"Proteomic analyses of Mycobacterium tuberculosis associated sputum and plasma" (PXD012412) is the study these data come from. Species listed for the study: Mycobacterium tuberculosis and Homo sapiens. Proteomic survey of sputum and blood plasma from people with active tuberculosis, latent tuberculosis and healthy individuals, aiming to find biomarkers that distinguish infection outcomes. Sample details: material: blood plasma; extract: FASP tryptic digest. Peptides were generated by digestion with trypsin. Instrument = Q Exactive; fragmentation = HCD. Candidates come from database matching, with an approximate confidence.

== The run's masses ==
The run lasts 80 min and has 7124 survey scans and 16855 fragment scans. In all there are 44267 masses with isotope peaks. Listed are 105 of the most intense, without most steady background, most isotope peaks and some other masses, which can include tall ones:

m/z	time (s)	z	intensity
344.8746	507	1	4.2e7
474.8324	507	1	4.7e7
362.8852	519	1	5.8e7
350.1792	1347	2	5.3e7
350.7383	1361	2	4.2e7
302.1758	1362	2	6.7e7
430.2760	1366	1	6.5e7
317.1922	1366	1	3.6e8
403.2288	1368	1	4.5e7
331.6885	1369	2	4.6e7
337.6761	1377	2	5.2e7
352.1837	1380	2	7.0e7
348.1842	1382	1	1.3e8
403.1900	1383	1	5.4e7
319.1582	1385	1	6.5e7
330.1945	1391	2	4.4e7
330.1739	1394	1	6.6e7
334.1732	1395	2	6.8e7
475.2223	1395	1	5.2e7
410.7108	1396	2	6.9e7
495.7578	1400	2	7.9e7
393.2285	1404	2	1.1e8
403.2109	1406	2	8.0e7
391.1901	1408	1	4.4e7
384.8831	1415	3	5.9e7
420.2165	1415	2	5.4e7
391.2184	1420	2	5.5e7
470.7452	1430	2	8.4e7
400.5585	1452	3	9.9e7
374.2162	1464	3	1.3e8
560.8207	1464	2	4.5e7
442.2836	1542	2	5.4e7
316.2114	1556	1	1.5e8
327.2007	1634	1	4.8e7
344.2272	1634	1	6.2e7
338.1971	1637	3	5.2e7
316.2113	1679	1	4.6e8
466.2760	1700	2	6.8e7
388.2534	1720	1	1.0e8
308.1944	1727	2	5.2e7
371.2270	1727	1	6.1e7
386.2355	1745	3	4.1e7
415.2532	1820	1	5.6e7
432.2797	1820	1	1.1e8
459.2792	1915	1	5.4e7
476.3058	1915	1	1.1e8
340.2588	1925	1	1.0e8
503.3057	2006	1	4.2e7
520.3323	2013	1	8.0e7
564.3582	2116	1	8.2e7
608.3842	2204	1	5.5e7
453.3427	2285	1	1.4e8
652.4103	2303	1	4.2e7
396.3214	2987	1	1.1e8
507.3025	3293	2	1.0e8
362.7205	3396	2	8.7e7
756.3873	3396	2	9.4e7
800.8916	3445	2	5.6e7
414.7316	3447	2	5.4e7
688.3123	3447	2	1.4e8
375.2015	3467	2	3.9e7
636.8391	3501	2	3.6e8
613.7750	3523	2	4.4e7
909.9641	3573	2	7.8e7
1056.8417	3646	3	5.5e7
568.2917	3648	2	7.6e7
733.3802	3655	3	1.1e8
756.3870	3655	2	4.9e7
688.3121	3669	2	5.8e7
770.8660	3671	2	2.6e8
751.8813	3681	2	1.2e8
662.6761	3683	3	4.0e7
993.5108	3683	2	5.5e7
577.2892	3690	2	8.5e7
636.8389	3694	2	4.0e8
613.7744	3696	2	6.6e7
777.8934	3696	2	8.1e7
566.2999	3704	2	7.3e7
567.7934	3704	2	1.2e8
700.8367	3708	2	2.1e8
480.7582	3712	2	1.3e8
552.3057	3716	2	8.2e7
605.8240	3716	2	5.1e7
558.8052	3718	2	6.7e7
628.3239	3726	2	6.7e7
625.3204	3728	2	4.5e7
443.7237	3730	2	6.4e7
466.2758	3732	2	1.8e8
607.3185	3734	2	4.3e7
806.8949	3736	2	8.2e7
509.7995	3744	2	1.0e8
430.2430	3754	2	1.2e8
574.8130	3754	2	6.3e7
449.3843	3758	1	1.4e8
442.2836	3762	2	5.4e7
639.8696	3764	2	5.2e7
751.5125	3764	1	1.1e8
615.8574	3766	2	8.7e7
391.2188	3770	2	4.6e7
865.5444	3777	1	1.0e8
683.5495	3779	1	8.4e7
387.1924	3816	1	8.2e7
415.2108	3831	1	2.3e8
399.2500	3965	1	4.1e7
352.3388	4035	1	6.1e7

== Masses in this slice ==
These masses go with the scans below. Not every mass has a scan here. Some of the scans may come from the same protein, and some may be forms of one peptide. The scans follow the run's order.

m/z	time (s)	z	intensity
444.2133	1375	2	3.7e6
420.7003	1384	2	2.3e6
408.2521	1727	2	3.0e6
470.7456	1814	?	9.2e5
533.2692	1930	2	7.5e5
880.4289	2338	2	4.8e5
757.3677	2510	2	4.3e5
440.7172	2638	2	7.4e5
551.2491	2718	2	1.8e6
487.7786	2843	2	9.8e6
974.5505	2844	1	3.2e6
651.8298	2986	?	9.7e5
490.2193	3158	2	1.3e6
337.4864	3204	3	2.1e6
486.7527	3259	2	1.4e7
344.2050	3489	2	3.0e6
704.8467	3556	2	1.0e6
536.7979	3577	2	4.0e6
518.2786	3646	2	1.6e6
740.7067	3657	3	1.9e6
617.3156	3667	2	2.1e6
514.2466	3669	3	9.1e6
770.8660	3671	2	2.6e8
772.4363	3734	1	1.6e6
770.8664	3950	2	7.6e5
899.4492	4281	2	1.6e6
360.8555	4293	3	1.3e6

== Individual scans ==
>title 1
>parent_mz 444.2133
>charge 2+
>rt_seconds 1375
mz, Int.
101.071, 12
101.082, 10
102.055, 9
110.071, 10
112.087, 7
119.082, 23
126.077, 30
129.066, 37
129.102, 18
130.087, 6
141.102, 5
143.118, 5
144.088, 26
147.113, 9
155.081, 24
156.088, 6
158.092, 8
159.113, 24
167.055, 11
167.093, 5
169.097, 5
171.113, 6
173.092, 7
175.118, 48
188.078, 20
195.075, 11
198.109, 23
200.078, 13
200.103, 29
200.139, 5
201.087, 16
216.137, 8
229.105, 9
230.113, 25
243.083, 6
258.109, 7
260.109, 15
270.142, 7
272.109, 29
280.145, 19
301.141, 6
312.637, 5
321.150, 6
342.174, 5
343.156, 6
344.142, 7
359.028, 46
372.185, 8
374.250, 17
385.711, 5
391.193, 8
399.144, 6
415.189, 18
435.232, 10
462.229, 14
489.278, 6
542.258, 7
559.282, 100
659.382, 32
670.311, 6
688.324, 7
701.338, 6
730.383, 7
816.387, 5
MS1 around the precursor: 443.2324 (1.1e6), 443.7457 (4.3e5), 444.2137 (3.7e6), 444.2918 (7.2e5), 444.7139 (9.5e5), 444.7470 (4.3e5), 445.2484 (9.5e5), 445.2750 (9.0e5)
Proposed peptide: AGAEPASER
How sure: almost certain, 99%
Competing matches: none
From: Isoform LMW of Kininogen-1 (KNG1, P01042-2) (or a close relative)
Ions assigned: 175.12 y1 | 391.19 y3 | 462.23 y4 | 559.28 y5 | 280.15 y5 2+ | 688.32 y6 | 816.39 y8 | 129.07 b2 | 200.10 b3 | 158.09 y1-NH3 | 542.26 y5-NH3 | 670.31 y6-H2O | 101.07 a2 | 258.11 internal GAE | 102.06 immonium E | 112.09 immonium R-NH3

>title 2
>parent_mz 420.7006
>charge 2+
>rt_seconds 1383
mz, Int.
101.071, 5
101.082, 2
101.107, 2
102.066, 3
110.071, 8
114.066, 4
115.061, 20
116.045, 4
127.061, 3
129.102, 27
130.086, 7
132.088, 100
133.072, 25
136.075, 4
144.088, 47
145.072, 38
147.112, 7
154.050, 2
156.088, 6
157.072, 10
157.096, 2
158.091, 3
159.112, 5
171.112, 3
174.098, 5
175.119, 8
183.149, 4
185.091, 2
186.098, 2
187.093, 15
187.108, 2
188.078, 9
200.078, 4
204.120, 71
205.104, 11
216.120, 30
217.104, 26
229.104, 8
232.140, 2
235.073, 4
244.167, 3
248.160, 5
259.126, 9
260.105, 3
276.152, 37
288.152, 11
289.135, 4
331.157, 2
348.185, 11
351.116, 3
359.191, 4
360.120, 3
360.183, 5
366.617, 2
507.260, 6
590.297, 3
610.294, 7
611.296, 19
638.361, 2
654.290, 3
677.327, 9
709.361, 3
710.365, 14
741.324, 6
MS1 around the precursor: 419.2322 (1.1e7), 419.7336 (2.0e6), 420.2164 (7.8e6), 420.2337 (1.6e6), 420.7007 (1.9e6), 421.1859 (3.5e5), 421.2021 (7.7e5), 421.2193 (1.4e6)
Proposed peptide: VSM(ox)MQTK
How sure: highly likely, 85%
Competing matches: other [less likely, 15%]
From: Heparin cofactor 2 (SERPIND1, P05546)
Ions assigned: 147.11 y1 | 248.16 y2 | 507.26 y4 | 654.29 y5 | 741.32 y6 | 187.11 b2 | 129.10 y1-H2O | 130.09 y1-NH3 | 359.19 y3-NH3 | 590.30 y5-CH4SO | 677.33 y6-CH4SO | 159.11 a2 | 101.07 immonium Q | 101.11 immonium K

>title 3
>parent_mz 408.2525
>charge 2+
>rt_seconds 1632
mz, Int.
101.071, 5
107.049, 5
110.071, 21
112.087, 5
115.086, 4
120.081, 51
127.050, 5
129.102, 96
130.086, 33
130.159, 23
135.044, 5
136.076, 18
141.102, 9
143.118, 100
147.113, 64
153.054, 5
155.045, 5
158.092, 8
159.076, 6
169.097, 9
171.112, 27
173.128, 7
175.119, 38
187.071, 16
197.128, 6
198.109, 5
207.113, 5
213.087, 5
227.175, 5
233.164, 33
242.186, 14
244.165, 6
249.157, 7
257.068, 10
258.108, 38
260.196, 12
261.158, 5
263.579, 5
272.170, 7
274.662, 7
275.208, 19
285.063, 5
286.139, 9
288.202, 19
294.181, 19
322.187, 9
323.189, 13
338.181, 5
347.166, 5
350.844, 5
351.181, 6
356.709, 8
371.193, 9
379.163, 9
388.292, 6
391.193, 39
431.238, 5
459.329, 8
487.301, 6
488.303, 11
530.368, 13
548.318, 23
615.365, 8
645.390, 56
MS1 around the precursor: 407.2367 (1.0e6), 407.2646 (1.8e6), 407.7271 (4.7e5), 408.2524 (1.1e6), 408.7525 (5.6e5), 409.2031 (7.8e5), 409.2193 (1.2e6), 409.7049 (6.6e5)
Proposed peptide: AVDAALKK
How sure: almost certain, 99%
Competing matches: none
From: Kininogen-1 (KNG1, P01042)
Ions assigned: 147.11 y1 | 275.21 y2 | 388.29 y3 | 459.33 y4 | 530.37 y5 | 645.39 y6 | 171.11 b2 | 286.14 b3 | 129.10 y1-H2O | 130.09 y1-NH3 | 143.12 a2 | 258.11 internal DAA | 371.19 internal DAAL

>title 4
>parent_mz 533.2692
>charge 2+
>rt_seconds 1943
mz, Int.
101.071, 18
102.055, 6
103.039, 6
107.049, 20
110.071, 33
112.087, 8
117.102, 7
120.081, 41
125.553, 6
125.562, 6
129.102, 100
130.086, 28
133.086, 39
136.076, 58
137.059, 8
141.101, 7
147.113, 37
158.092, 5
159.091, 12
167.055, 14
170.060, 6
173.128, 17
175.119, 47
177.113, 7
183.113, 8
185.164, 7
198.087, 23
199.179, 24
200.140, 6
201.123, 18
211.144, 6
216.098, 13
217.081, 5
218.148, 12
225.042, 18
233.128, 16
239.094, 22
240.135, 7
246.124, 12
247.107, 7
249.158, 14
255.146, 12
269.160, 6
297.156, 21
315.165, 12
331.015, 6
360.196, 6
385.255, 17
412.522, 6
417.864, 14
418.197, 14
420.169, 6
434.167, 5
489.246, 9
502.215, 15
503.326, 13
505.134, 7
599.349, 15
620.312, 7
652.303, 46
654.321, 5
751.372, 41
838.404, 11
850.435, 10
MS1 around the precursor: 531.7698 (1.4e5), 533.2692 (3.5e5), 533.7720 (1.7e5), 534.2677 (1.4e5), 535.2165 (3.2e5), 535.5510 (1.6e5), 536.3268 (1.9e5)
Proposed peptide: (carb)-ATVVYQGER
How sure: more likely than not, 80%
Competing matches: other [less likely, 20%]
From: Beta-2-glycoprotein 1 (APOH, P02749), if the peptide is right
Ions assigned: 175.12 y1 | 652.30 y5 | 751.37 y6 | 850.44 y7 | 216.10 b2 | 315.17 b3 | 158.09 y1-NH3 | 198.09 b2-H2O | 297.16 b3-H2O | 101.07 immonium Q | 102.06 immonium E | 112.09 immonium R-NH3 | 136.08 immonium Y

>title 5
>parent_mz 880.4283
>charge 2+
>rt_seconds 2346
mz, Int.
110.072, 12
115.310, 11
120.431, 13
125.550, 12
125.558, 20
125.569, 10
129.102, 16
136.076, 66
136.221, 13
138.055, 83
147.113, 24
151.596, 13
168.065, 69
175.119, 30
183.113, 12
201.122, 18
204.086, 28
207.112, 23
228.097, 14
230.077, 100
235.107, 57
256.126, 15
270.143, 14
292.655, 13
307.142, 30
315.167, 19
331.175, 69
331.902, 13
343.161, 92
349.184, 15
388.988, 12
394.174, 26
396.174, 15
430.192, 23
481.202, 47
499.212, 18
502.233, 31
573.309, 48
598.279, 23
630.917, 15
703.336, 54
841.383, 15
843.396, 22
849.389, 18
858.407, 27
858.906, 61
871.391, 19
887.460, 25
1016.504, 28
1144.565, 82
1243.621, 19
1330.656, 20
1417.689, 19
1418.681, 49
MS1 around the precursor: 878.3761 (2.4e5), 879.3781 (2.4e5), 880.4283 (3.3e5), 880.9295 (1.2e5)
Proposed peptide: (carb)-DALSSVQESQVAQQAR
How sure: more likely than not, 80%
Competing matches: other [less likely, 20%]
From: Apolipoprotein C-III (APOC3, P02656), if the peptide is right
Ions assigned: 175.12 y1 | 573.31 y5 | 887.46 y8 | 1016.50 y9 | 1144.57 y10 | 1243.62 y11 | 1330.66 y12 | 1417.69 y13 | 230.08 b2 | 343.16 b3 | 430.19 b4 | 499.21 b5-H2O | 598.28 b6-H2O | 315.17 a3

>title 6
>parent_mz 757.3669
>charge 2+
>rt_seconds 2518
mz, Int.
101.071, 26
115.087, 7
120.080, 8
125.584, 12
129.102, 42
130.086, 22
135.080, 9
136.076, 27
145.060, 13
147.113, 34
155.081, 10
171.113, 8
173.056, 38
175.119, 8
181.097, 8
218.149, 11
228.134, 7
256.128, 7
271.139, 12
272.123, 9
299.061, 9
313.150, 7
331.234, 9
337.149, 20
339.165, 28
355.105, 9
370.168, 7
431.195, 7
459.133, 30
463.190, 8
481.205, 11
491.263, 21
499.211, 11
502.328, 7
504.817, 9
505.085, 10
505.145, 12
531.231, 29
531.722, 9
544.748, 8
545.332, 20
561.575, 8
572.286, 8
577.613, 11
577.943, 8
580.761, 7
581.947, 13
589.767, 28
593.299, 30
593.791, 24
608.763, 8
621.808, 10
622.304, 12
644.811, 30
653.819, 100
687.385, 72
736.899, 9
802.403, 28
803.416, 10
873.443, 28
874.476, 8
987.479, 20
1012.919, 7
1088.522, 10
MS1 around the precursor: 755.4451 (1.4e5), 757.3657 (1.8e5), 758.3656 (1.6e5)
Proposed peptide: (carb)-EVGPTNADPVC(cam)LAK
How sure: highly likely, 90%
Competing matches: none
From: Ceruloplasmin (CP, P00450)
Ions assigned: 147.11 y1 | 218.15 y2 | 331.23 y3 | 491.26 y4 | 687.39 y6 | 802.40 y7 | 873.44 y8 | 987.48 y9 | 1088.52 y10 | 593.30 y11 2+ | 621.81 y12 2+ | 173.06 b1 | 272.12 b2 | 129.10 y1-H2O | 130.09 y1-NH3 | 145.06 a1 | 256.13 internal GPT | 313.15 internal PTN | 370.17 internal GPTN | 499.21 internal PTNAD | 622.30 y12 2+ iso1

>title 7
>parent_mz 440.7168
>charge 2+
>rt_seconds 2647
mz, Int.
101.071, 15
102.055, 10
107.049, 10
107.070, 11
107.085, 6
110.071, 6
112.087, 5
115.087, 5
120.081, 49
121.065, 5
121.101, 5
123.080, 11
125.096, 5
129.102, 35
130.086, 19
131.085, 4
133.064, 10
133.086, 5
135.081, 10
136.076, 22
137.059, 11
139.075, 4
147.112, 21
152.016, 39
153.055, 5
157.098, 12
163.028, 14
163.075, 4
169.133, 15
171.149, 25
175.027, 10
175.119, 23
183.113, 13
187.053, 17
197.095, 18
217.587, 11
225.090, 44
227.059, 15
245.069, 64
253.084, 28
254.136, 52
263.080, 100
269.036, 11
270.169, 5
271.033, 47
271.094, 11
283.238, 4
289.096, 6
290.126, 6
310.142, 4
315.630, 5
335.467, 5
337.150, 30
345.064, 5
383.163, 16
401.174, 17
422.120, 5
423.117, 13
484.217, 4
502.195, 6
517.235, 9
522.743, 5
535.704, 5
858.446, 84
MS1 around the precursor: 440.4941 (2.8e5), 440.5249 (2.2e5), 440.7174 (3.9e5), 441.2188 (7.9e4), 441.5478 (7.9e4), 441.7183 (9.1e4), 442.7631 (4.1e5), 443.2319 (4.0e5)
Proposed peptide: unidentified

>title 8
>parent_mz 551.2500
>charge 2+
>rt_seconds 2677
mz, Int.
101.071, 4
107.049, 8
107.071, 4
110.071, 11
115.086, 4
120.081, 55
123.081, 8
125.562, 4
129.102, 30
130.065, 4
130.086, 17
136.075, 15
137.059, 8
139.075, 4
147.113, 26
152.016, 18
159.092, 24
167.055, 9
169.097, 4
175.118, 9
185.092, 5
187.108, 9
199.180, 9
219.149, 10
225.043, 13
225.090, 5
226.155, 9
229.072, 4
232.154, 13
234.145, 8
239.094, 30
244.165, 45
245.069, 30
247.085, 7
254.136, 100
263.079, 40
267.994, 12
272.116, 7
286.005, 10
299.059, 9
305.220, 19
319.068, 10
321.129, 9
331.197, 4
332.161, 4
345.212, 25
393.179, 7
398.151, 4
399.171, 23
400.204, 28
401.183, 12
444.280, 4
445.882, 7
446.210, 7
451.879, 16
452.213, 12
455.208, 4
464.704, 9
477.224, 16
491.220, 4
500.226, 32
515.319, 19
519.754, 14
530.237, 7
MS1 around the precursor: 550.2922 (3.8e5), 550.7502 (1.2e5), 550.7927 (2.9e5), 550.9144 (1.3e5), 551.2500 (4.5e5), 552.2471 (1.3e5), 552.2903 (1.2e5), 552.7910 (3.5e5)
Proposed peptide: none found

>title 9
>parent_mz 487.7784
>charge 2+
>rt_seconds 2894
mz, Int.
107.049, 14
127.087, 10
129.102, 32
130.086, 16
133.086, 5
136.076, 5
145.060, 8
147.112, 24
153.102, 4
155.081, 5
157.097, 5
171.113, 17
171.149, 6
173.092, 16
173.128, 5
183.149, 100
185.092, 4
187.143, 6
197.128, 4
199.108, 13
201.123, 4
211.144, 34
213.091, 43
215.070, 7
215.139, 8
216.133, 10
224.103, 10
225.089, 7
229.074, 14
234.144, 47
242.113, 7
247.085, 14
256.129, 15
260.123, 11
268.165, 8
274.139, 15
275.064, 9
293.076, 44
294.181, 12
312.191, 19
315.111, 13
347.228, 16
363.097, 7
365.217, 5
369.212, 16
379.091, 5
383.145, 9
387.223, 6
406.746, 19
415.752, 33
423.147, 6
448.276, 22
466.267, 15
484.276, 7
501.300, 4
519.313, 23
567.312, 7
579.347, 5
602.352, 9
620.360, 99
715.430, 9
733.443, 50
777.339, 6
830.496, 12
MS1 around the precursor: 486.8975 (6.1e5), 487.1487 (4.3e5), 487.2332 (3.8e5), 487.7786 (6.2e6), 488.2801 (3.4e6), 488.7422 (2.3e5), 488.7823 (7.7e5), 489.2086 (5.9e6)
Proposed peptide: (carb)-TPLTATLSK
How sure: highly likely, 90%
Competing matches: none
From: Immunoglobulin heavy constant alpha 1 (IGHA1, P01876)
Ions assigned: 147.11 y1 | 234.14 y2 | 347.23 y3 | 448.28 y4 | 519.31 y5 | 620.36 y6 | 733.44 y7 | 830.50 y8 | 415.75 y8 2+ | 145.06 b1 | 242.11 b2 | 129.10 y1-H2O | 130.09 y1-NH3 | 216.13 y2-H2O | 501.30 y5-H2O | 602.35 y6-H2O | 715.43 y7-H2O | 406.75 y8-H2O 2+ | 224.10 b2-H2O | 155.08 internal TA-H2O | 173.09 internal TA | 173.13 internal LS-CO | 183.15 internal PL-CO | 187.14 internal LT-CO | 197.13 internal LT-H2O | 201.12 internal LS | 211.14 internal PL | 215.14 internal LT | 256.13 internal TAT-H2O | 274.14 internal TAT | 294.18 internal PLT-H2O | 312.19 internal PLT | 387.22 internal LTAT | 484.28 internal PLTAT

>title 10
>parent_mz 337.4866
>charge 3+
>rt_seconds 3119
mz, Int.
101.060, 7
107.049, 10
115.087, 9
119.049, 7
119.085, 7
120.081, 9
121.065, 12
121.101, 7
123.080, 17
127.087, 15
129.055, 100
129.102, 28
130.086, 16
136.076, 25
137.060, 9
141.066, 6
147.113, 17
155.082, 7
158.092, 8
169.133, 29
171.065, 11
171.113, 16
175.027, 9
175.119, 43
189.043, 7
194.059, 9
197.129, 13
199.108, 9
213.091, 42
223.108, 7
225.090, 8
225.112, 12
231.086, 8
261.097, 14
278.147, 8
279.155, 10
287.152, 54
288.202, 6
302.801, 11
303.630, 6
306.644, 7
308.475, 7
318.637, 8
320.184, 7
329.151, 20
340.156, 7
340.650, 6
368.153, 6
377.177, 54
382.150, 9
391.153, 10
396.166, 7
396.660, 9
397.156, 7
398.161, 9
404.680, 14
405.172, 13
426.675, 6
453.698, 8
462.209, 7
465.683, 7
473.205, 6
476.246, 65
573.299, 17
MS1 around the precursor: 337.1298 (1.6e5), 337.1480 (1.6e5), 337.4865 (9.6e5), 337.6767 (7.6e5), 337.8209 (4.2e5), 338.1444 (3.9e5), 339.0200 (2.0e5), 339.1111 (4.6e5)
Proposed peptide: unassigned

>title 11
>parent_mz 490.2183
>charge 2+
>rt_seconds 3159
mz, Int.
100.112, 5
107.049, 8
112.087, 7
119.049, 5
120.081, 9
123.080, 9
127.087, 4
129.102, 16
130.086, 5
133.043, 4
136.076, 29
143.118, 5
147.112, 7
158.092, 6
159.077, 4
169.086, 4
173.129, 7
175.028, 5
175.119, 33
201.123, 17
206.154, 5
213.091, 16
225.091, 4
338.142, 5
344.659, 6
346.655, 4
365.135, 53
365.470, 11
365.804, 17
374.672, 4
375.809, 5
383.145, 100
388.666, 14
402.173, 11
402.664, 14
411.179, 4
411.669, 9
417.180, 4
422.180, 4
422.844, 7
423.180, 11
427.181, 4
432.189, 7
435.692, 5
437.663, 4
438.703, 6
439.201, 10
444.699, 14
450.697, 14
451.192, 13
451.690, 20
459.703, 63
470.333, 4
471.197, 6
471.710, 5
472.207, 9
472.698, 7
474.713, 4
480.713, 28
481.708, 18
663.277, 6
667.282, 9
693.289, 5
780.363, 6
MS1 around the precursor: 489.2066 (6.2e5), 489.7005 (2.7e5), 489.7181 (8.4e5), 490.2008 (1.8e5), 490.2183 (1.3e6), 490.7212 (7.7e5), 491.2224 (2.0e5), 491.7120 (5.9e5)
Proposed peptide: SAWGEADSR selected as M+1
How sure: less likely, 25%
Competing matches: other [more likely than not, 75%]
From: Adenylate cyclase type 5 (ADCY5, O95622), if the peptide is right
Ions assigned: 175.12 y1 | 159.08 b2 | 402.17 b4 | 158.09 y1-NH3 | 480.71 p-H2O 2+ | 112.09 immonium R-NH3

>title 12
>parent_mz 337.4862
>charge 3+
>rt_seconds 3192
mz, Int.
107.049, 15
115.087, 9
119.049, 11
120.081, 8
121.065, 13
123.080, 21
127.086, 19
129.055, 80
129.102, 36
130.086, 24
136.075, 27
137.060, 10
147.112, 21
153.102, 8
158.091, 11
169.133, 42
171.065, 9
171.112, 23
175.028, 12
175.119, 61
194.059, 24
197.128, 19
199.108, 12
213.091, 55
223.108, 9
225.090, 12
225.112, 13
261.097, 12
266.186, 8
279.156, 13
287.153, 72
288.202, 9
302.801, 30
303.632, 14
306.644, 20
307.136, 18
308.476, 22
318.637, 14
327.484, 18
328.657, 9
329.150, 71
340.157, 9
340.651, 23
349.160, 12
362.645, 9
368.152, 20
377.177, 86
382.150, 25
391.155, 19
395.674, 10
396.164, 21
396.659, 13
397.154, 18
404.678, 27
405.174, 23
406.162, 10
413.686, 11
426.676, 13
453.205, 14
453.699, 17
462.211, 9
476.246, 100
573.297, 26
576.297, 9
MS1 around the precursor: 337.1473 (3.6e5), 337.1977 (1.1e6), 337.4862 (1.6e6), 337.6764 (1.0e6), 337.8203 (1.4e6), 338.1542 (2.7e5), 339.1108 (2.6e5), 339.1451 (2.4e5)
Proposed peptide: SPELQAEAK with a calcium ion in place of two protons (+37.947 Da) (unlocalised)
How sure: less likely, 35%
Competing matches: other [more likely than not, 65%]
From: Apolipoprotein A-II (APOA2, P02652), if the peptide is right
Ions assigned: 147.11 y1 | 349.16 y6 2+ | 413.69 y7 2+ | 462.21 y8 2+ | 308.48 y8 3+ | 129.10 y1-H2O | 130.09 y1-NH3 | 340.16 y6-H2O 2+ | 340.65 y6-NH3 2+ | 404.68 y7-H2O 2+ | 405.17 y7-NH3 2+ | 453.21 y8-H2O 2+ | 453.70 y8-NH3 2+

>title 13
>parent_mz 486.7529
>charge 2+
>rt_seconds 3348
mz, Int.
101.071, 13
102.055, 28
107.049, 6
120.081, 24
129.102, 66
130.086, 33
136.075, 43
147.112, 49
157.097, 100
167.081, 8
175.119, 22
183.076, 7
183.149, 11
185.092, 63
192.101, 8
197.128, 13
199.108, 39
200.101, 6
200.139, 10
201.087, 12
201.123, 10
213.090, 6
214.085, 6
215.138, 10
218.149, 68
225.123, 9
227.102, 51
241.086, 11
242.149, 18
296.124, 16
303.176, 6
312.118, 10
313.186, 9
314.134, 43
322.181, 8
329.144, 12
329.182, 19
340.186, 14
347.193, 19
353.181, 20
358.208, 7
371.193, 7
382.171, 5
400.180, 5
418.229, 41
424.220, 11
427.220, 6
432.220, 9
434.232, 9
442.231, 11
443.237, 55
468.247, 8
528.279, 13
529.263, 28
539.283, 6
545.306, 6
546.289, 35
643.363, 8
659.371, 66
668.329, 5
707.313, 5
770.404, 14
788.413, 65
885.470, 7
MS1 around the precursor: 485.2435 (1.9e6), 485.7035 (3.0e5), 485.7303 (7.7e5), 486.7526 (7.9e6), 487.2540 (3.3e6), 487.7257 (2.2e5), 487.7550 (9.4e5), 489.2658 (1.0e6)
Proposed peptide: SPELQAEAK
How sure: almost certain, 99%
Competing matches: none
From: Apolipoprotein A-II (APOA2, P02652)
Ions assigned: 147.11 y1 | 218.15 y2 | 347.19 y3 | 418.23 y4 | 546.29 y5 | 659.37 y6 | 788.41 y7 | 885.47 y8 | 443.24 y8 2+ | 185.09 b2 | 314.13 b3 | 427.22 b4 | 129.10 y1-H2O | 130.09 y1-NH3 | 200.14 y2-H2O | 201.12 y2-NH3 | 329.18 y3-H2O | 528.28 y5-H2O | 529.26 y5-NH3 | 770.40 y7-H2O | 434.23 y8-H2O 2+ | 167.08 b2-H2O | 296.12 b3-H2O | 157.10 a2 | 183.08 internal AE-H2O | 199.11 internal PE-CO | 200.10 internal QA | 201.09 internal AE | 227.10 internal PE | 242.15 internal LQ | 313.19 internal LQA | 329.14 internal QAE | 340.19 internal PEL | 353.18 internal ELQ-H2O | 371.19 internal ELQ | 400.18 internal QAEA | 442.23 internal ELQA | 468.25 internal PELQ | 539.28 internal PELQA | 101.07 immonium Q | 102.06 immonium E

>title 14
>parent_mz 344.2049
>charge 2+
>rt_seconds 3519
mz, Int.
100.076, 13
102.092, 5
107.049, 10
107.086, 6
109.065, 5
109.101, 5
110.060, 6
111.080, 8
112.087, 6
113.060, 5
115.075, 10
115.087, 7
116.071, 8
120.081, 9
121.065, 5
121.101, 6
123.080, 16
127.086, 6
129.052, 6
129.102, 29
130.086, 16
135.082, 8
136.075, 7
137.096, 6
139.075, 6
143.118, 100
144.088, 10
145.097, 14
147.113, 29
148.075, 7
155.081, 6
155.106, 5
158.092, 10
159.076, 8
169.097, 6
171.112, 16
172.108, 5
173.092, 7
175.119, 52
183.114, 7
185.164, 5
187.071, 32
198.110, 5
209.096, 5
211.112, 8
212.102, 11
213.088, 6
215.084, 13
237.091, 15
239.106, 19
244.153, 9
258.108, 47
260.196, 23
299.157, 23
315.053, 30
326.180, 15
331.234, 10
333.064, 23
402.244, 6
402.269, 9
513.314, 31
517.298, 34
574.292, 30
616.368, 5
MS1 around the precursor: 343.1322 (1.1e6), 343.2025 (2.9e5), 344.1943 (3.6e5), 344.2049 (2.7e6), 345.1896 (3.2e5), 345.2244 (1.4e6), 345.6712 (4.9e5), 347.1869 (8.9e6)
Compared with scan 3, this peptide measures about 128.10 Da lighter. The peaks in common include scan 3's b2 and y1. Shifted by that mass: that scan's y3 to 260.20 (y2 here), y4 to 331.23 (y3 here), y5 to 402.27 (y4 here), y6 to 517.30 (y5 here).
Proposed peptide: AVDAALK
How sure: almost certain, 99%
Competing matches: none
From: Kininogen-1 (KNG1, P01042)
Ions assigned: 147.11 y1 | 260.20 y2 | 331.23 y3 | 402.27 y4 | 517.30 y5 | 616.37 y6 | 171.11 b2 | 129.10 y1-H2O | 130.09 y1-NH3 | 143.12 a2 | 258.11 internal DAA

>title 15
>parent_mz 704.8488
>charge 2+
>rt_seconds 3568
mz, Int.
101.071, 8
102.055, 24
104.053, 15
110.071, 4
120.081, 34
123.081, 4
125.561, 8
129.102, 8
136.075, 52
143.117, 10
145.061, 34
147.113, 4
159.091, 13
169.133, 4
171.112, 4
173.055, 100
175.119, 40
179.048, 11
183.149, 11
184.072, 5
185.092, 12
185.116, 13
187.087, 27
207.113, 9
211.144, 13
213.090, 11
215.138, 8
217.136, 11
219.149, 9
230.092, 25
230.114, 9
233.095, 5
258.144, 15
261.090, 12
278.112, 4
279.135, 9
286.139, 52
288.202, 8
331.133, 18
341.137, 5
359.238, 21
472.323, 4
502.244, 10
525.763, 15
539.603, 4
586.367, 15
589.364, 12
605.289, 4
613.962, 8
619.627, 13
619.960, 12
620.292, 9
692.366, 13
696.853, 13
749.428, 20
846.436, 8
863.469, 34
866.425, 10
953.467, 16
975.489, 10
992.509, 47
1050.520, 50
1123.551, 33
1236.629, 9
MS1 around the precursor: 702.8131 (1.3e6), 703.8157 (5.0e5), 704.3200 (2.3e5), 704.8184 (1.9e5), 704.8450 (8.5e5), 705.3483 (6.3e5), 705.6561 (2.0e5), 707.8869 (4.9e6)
Proposed peptide: (carb)-EIMENYNIALR
How sure: highly likely, 90%
Competing matches: none
From: Complement factor H (CFH, P08603) (or a close relative)
Ions assigned: 175.12 y1 | 288.20 y2 | 359.24 y3 | 472.32 y4 | 586.37 y5 | 749.43 y6 | 863.47 y7 | 992.51 y8 | 1123.55 y9 | 1236.63 y10 | 173.06 b1 | 286.14 b2 | 846.44 y7-NH3 | 975.49 y8-NH3 | 145.06 a1 | 258.14 a2 | 233.10 internal ME-CO | 261.09 internal ME | 278.11 internal NY | 102.06 immonium E | 104.05 immonium M | 136.08 immonium Y

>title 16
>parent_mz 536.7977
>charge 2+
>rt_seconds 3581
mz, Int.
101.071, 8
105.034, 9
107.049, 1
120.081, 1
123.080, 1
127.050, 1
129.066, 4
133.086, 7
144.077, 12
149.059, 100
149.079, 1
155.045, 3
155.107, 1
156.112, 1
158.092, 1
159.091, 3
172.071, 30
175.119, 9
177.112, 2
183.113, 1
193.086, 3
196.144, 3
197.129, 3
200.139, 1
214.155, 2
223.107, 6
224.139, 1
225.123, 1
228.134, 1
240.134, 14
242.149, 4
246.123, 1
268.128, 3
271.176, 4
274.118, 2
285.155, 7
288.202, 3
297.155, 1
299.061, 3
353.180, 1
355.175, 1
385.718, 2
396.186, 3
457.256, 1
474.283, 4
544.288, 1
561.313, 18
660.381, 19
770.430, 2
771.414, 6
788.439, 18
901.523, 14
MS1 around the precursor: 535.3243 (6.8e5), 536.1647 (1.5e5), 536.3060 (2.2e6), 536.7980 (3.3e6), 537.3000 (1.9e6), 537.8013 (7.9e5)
Proposed peptide: (carb)-QIQVSWLR
How sure: highly likely, 85%
Competing matches: other [less likely, 15%]
From: Immunoglobulin heavy constant mu (IGHM, P01871)
Ions assigned: 175.12 y1 | 288.20 y2 | 474.28 y3 | 561.31 y4 | 660.38 y5 | 788.44 y6 | 901.52 y7 | 172.07 b1 | 285.16 b2 | 158.09 y1-NH3 | 271.18 y2-NH3 | 457.26 y3-NH3 | 544.29 y4-NH3 | 770.43 y6-H2O | 771.41 y6-NH3 | 385.72 y6-H2O 2+ | 268.13 b2-NH3 | 396.19 b3-NH3 | 144.08 a1 | 200.14 internal QV-CO | 214.16 internal IQ-CO | 228.13 internal QV | 242.15 internal IQ | 246.12 internal SW-CO | 274.12 internal SW | 101.07 immonium Q | 159.09 immonium W

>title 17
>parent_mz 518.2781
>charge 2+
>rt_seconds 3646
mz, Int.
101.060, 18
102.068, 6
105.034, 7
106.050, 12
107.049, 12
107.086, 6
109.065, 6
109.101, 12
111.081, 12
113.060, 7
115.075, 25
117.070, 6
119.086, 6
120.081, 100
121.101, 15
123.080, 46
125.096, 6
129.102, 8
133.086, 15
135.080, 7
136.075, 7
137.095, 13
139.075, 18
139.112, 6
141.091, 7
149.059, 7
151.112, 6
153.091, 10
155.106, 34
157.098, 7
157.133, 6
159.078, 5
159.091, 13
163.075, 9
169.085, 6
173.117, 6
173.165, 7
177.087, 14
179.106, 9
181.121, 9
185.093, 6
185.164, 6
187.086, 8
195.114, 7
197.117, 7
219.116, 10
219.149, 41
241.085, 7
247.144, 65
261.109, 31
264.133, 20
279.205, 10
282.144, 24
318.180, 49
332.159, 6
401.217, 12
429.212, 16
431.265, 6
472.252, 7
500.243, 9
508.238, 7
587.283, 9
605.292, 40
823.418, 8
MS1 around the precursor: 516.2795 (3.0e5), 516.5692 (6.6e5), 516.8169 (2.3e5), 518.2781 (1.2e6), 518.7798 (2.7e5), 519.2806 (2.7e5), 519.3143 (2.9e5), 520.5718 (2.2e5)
Proposed peptide: VFAIPPSFAS
How sure: almost certain, 99%
Competing matches: none
From: Immunoglobulin heavy constant mu (IGHM, P01871) (or a close relative)
Ions assigned: 106.05 y1 | 177.09 y2 | 508.24 y5 | 605.29 y6 | 247.14 b2 | 318.18 b3 | 431.27 b4 | 159.08 y2-H2O | 587.28 y6-H2O | 219.15 a2 | 264.13 internal PPS-H2O | 282.14 internal PPS | 332.16 internal PSF | 429.21 internal PPSF | 120.08 immonium F

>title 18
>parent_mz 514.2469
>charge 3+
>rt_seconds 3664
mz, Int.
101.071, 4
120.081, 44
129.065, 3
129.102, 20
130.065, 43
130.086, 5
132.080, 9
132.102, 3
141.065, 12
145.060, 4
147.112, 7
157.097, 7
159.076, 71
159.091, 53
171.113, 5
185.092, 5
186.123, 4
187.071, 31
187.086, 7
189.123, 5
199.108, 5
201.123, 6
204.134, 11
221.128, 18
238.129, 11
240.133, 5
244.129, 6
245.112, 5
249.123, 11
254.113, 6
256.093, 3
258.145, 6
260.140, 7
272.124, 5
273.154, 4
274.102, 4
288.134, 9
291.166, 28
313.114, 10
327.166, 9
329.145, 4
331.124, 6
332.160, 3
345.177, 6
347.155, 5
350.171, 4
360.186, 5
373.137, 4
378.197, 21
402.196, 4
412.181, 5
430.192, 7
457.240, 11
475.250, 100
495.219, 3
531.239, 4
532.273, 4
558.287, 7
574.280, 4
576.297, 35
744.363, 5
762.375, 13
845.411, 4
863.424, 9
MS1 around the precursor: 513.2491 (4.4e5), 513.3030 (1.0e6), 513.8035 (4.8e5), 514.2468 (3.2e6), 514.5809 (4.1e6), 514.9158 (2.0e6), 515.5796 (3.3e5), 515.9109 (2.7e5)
Proposed peptide: DASGVTFTWTPSSGK
How sure: almost certain, 99%
Competing matches: none
From: Immunoglobulin heavy constant alpha 1 (IGHA1, P01876)
Ions assigned: 147.11 y1 | 204.13 y2 | 291.17 y3 | 378.20 y4 | 475.25 y5 | 238.13 y5 2+ | 576.30 y6 | 762.38 y7 | 863.42 y8 | 187.07 b2 | 274.10 b3 | 331.12 b4 | 430.19 b5 | 531.24 b6 | 129.10 y1-H2O | 130.09 y1-NH3 | 186.12 y2-H2O | 273.15 y3-H2O | 360.19 y4-H2O | 457.24 y5-H2O | 558.29 y6-H2O | 744.36 y7-H2O | 845.41 y8-H2O | 256.09 b3-H2O | 313.11 b4-H2O | 412.18 b5-H2O | 159.08 a2 | 402.20 a5 | 145.06 internal SG | 157.10 internal GV | 171.11 internal TP-CO | 185.09 internal PS | 199.11 internal TP | 201.12 internal VT | 221.13 internal TF-CO | 240.13 internal GVT-H2O | 244.13 internal SGV | 249.12 internal TF | 254.11 internal PSS-H2O | 258.15 internal GVT | 260.14 internal TW-CO | 272.12 internal PSS | 288.13 internal TW | 329.15 internal PSSG | 332.16 internal TFT-H2O | 345.18 internal SGVT | 350.17 internal TFT | 120.08 immonium F | 159.09 immonium W

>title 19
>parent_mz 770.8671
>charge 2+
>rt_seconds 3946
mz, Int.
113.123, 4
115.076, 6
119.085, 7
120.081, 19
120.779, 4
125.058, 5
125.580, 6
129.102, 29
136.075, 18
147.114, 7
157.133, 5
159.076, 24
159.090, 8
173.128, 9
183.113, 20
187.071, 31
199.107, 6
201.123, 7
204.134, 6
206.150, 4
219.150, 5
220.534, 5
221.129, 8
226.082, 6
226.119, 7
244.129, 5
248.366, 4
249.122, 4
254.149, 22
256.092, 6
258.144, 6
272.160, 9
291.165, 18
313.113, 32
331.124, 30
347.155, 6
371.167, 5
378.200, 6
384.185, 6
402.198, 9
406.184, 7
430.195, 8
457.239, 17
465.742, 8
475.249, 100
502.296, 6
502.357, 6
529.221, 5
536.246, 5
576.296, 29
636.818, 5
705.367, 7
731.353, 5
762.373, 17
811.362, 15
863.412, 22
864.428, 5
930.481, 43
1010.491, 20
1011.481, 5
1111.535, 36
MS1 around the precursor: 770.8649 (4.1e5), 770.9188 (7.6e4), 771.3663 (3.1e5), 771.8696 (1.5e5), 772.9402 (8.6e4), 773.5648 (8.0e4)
The same neutral mass as scan 18, at another charge, but 5 min later. The peaks in common include that scan's y1, y2, y3, y4, y5, y6, y7 and y8.
Proposed peptide: DASGVTFTWTPSSGK
How sure: almost certain, 99%
Competing matches: none
From: Immunoglobulin heavy constant alpha 1 (IGHA1, P01876)
Ions assigned: 147.11 y1 | 204.13 y2 | 291.17 y3 | 378.20 y4 | 475.25 y5 | 576.30 y6 | 762.37 y7 | 863.41 y8 | 1010.49 y9 | 1111.54 y10 | 187.07 b2 | 331.12 b4 | 430.20 b5 | 129.10 y1-H2O | 457.24 y5-H2O | 256.09 b3-H2O | 313.11 b4-H2O | 159.08 a2 | 402.20 a5 | 173.13 internal VT-CO | 183.11 internal VT-H2O | 199.11 internal TP | 201.12 internal VT | 221.13 internal TF-CO | 226.12 internal SGV-H2O | 244.13 internal SGV | 249.12 internal TF | 258.14 internal GVT | 536.25 internal TFTW | 120.08 immonium F | 159.09 immonium W

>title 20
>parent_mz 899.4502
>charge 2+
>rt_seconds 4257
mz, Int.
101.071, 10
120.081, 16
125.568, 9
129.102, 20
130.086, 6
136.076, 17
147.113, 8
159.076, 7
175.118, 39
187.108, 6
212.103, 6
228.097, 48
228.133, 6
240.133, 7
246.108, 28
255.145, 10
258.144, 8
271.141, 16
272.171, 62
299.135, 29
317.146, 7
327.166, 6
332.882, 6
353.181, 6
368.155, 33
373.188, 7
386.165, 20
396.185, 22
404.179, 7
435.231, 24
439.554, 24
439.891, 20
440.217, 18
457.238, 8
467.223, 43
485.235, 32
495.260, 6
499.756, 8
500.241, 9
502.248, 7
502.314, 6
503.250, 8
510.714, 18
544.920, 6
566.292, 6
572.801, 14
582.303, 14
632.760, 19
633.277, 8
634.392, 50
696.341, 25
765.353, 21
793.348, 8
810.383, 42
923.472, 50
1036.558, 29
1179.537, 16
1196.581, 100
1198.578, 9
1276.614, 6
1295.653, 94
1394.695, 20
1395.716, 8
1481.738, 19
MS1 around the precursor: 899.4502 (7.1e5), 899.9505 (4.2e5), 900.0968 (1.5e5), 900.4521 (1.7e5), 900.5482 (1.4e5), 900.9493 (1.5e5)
Proposed peptide: SGTASVVC(cam)LLNNFYPR
How sure: almost certain, 99%
Competing matches: none
From: Immunoglobulin kappa light chain (P0DOX7) (or a close relative)
Ions assigned: 175.12 y1 | 272.17 y2 | 435.23 y3 | 582.30 y4 | 696.34 y5 | 810.38 y6 | 923.47 y7 | 1036.56 y8 | 1196.58 y9 | 1295.65 y10 | 1481.74 y12 | 246.11 b3 | 317.15 b4 | 404.18 b5 | 503.25 b6 | 255.15 y2-NH3 | 793.35 y6-NH3 | 228.10 b3-H2O | 299.14 b4-H2O | 386.17 b5-H2O | 485.24 b6-H2O | 1198.58 b12-H2O | 159.08 internal GT | 187.11 internal SV | 228.13 internal LN | 240.13 internal ASV-H2O | 258.14 internal ASV | 373.19 internal VC(cam)L | 120.08 immonium F | 136.08 immonium Y

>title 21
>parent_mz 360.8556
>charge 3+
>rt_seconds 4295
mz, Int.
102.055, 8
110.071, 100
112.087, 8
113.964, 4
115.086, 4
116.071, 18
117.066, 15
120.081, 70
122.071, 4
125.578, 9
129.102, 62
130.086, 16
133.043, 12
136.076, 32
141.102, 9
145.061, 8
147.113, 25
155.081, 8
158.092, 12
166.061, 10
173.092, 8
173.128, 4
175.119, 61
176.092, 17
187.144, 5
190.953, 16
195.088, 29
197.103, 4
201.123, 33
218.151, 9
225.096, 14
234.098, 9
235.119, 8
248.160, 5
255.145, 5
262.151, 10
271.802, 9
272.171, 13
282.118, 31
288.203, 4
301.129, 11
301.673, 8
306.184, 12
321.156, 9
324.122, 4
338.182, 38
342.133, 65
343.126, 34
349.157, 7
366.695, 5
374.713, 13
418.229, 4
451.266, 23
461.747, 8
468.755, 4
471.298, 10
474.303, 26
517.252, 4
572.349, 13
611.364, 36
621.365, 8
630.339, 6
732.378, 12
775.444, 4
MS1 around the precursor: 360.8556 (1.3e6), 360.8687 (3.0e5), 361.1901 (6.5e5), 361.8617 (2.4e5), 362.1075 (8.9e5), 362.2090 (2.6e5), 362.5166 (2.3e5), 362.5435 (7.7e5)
Proposed peptide: GSTSHHLVSR
How sure: almost certain, 99%
Competing matches: none
From: Apolipoprotein B-100 (APOB, P04114)
Ions assigned: 175.12 y1 | 262.15 y2 | 474.30 y4 | 611.36 y5 | 306.18 y5 2+ | 374.71 y6 2+ | 418.23 y7 2+ | 468.76 y8 2+ | 145.06 b2 | 158.09 y1-NH3 | 117.07 a2 | 110.07 immonium H | 112.09 immonium R-NH3

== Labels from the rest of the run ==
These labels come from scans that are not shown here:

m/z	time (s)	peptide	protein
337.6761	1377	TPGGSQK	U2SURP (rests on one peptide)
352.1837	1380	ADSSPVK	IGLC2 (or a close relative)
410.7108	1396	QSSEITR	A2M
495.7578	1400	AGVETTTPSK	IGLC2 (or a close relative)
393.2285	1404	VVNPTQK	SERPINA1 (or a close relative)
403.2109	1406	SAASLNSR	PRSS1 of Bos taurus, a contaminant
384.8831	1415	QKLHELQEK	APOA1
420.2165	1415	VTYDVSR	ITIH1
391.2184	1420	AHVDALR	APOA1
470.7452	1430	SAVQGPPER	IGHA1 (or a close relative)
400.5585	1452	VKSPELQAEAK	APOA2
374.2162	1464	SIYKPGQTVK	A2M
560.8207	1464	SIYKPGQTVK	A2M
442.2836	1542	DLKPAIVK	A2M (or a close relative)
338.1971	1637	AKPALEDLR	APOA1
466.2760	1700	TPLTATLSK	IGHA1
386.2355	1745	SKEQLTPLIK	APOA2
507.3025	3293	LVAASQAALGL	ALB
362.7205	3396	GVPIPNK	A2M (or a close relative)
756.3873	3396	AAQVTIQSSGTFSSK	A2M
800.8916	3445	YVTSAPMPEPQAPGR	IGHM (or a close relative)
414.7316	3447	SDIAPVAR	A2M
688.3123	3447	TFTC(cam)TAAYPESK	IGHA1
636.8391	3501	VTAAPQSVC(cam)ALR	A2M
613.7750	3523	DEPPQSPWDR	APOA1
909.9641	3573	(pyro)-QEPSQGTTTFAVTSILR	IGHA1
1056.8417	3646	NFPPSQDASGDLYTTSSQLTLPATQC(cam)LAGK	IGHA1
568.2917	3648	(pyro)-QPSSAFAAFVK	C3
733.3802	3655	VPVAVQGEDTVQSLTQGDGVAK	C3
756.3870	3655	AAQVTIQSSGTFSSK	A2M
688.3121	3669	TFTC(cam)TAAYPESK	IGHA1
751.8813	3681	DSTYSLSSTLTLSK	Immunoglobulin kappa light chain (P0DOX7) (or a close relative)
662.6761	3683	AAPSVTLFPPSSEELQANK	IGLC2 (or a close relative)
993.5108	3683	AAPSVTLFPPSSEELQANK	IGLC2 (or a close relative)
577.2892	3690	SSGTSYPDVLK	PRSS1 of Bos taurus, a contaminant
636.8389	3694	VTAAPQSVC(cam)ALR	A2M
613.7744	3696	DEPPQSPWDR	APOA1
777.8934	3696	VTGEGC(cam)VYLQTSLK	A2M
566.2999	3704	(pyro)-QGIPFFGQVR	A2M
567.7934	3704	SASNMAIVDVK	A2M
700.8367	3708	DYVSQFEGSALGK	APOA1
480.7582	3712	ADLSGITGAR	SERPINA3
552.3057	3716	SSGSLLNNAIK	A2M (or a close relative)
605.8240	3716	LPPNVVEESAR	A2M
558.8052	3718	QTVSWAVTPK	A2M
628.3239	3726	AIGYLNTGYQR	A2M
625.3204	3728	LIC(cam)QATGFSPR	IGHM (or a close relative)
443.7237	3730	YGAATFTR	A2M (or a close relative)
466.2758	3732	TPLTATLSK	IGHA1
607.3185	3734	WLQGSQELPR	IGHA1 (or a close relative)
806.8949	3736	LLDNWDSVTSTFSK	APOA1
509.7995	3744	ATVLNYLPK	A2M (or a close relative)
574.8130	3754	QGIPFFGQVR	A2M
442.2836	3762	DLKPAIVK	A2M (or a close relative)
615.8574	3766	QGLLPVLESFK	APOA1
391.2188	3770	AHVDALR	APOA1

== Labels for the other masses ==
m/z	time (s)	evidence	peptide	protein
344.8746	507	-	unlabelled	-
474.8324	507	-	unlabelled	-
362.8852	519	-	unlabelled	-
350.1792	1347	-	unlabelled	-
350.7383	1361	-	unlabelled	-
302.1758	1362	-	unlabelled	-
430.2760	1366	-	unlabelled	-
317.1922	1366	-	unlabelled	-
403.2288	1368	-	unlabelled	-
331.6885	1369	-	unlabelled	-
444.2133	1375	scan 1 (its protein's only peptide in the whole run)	AGAEPASER	KNG1 (or a close relative) (rests on one peptide)
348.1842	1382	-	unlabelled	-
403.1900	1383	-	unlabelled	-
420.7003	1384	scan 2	VSM(ox)MQTK	SERPIND1
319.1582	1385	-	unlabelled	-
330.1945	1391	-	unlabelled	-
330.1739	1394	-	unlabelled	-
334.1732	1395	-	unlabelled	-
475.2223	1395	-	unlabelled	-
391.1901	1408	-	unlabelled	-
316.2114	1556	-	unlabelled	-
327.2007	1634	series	probably an ethoxylated polymer, one of a series with steps of C2H4O	-
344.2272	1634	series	probably an ethoxylated polymer, one of a series with steps of C2H4O	-
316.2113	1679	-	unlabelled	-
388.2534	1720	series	probably an ethoxylated polymer, one of a series with steps of C2H4O	-
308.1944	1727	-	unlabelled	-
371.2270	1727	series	probably an ethoxylated polymer, one of a series with steps of C2H4O	-
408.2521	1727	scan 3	AVDAALKK	KNG1
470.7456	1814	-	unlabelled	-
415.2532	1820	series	probably an ethoxylated polymer, one of a series with steps of C2H4O	-
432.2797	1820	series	probably an ethoxylated polymer, one of a series with steps of C2H4O	-
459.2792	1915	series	probably an ethoxylated polymer, one of a series with steps of C2H4O	-
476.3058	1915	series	probably an ethoxylated polymer, one of a series with steps of C2H4O	-
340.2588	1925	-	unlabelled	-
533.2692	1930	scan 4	(carb)-ATVVYQGER (uncertain)	APOH, if the peptide is right
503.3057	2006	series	probably an ethoxylated polymer, one of a series with steps of C2H4O	-
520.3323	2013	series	probably an ethoxylated polymer, one of a series with steps of C2H4O	-
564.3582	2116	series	probably an ethoxylated polymer, one of a series with steps of C2H4O	-
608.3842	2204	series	probably an ethoxylated polymer, one of a series with steps of C2H4O	-
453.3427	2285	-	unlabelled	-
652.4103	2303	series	probably an ethoxylated polymer, one of a series with steps of C2H4O	-
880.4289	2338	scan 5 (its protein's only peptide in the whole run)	(carb)-DALSSVQESQVAQQAR (uncertain)	APOC3, if the peptide is right (rests on one peptide)
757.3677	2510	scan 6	(carb)-EVGPTNADPVC(cam)LAK	CP
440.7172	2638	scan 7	unlabelled	-
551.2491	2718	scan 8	unlabelled	-
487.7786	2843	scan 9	(carb)-TPLTATLSK	IGHA1
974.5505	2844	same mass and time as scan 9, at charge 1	(carb)-TPLTATLSK	IGHA1
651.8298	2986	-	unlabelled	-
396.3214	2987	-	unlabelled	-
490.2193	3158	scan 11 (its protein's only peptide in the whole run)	SAWGEADSR selected as M+1 (only a guess)	ADCY5, if the peptide is right (rests on one peptide)
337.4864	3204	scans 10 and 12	SPELQAEAK plus a calcium ion in place of two protons (+37.947 Da), site not determined (only a guess)	APOA2, if the peptide is right
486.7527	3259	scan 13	SPELQAEAK	APOA2
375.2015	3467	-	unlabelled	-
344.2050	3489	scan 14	AVDAALK	KNG1
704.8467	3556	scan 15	(carb)-EIMENYNIALR	CFH (or a close relative)
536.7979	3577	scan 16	(carb)-QIQVSWLR	IGHM
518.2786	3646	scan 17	VFAIPPSFAS	IGHM (or a close relative)
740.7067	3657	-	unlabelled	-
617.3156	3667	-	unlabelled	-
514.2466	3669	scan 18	DASGVTFTWTPSSGK	IGHA1
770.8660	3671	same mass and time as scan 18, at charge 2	DASGVTFTWTPSSGK	IGHA1
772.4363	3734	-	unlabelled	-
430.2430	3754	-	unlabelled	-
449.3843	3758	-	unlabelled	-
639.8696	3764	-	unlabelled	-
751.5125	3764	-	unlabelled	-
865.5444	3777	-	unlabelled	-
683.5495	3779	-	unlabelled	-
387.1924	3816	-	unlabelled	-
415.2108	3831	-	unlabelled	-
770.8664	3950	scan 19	DASGVTFTWTPSSGK	IGHA1
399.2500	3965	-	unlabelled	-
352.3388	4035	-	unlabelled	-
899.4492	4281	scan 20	SGTASVVC(cam)LLNNFYPR	Immunoglobulin kappa light chain (P0DOX7) (or a close relative)
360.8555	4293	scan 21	GSTSHHLVSR	APOB

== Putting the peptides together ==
- Scans 3 and 14: 2 peptides of Kininogen-1 (KNG1, P01042). These scans cover residues 36-43 of its 644 residues.
- Scans 9, 18 and 19: 2 peptides of Immunoglobulin heavy constant alpha 1 (IGHA1, P01876). These scans cover residues 154-168 and 213-221 of its 398 residues.
- Scans 16 and 17: 2 peptides of Immunoglobulin heavy constant mu (IGHM, P01871). These scans cover residues 143-150 and 224-233 of its 474 residues. 1 of the peptides could also come from a close relative.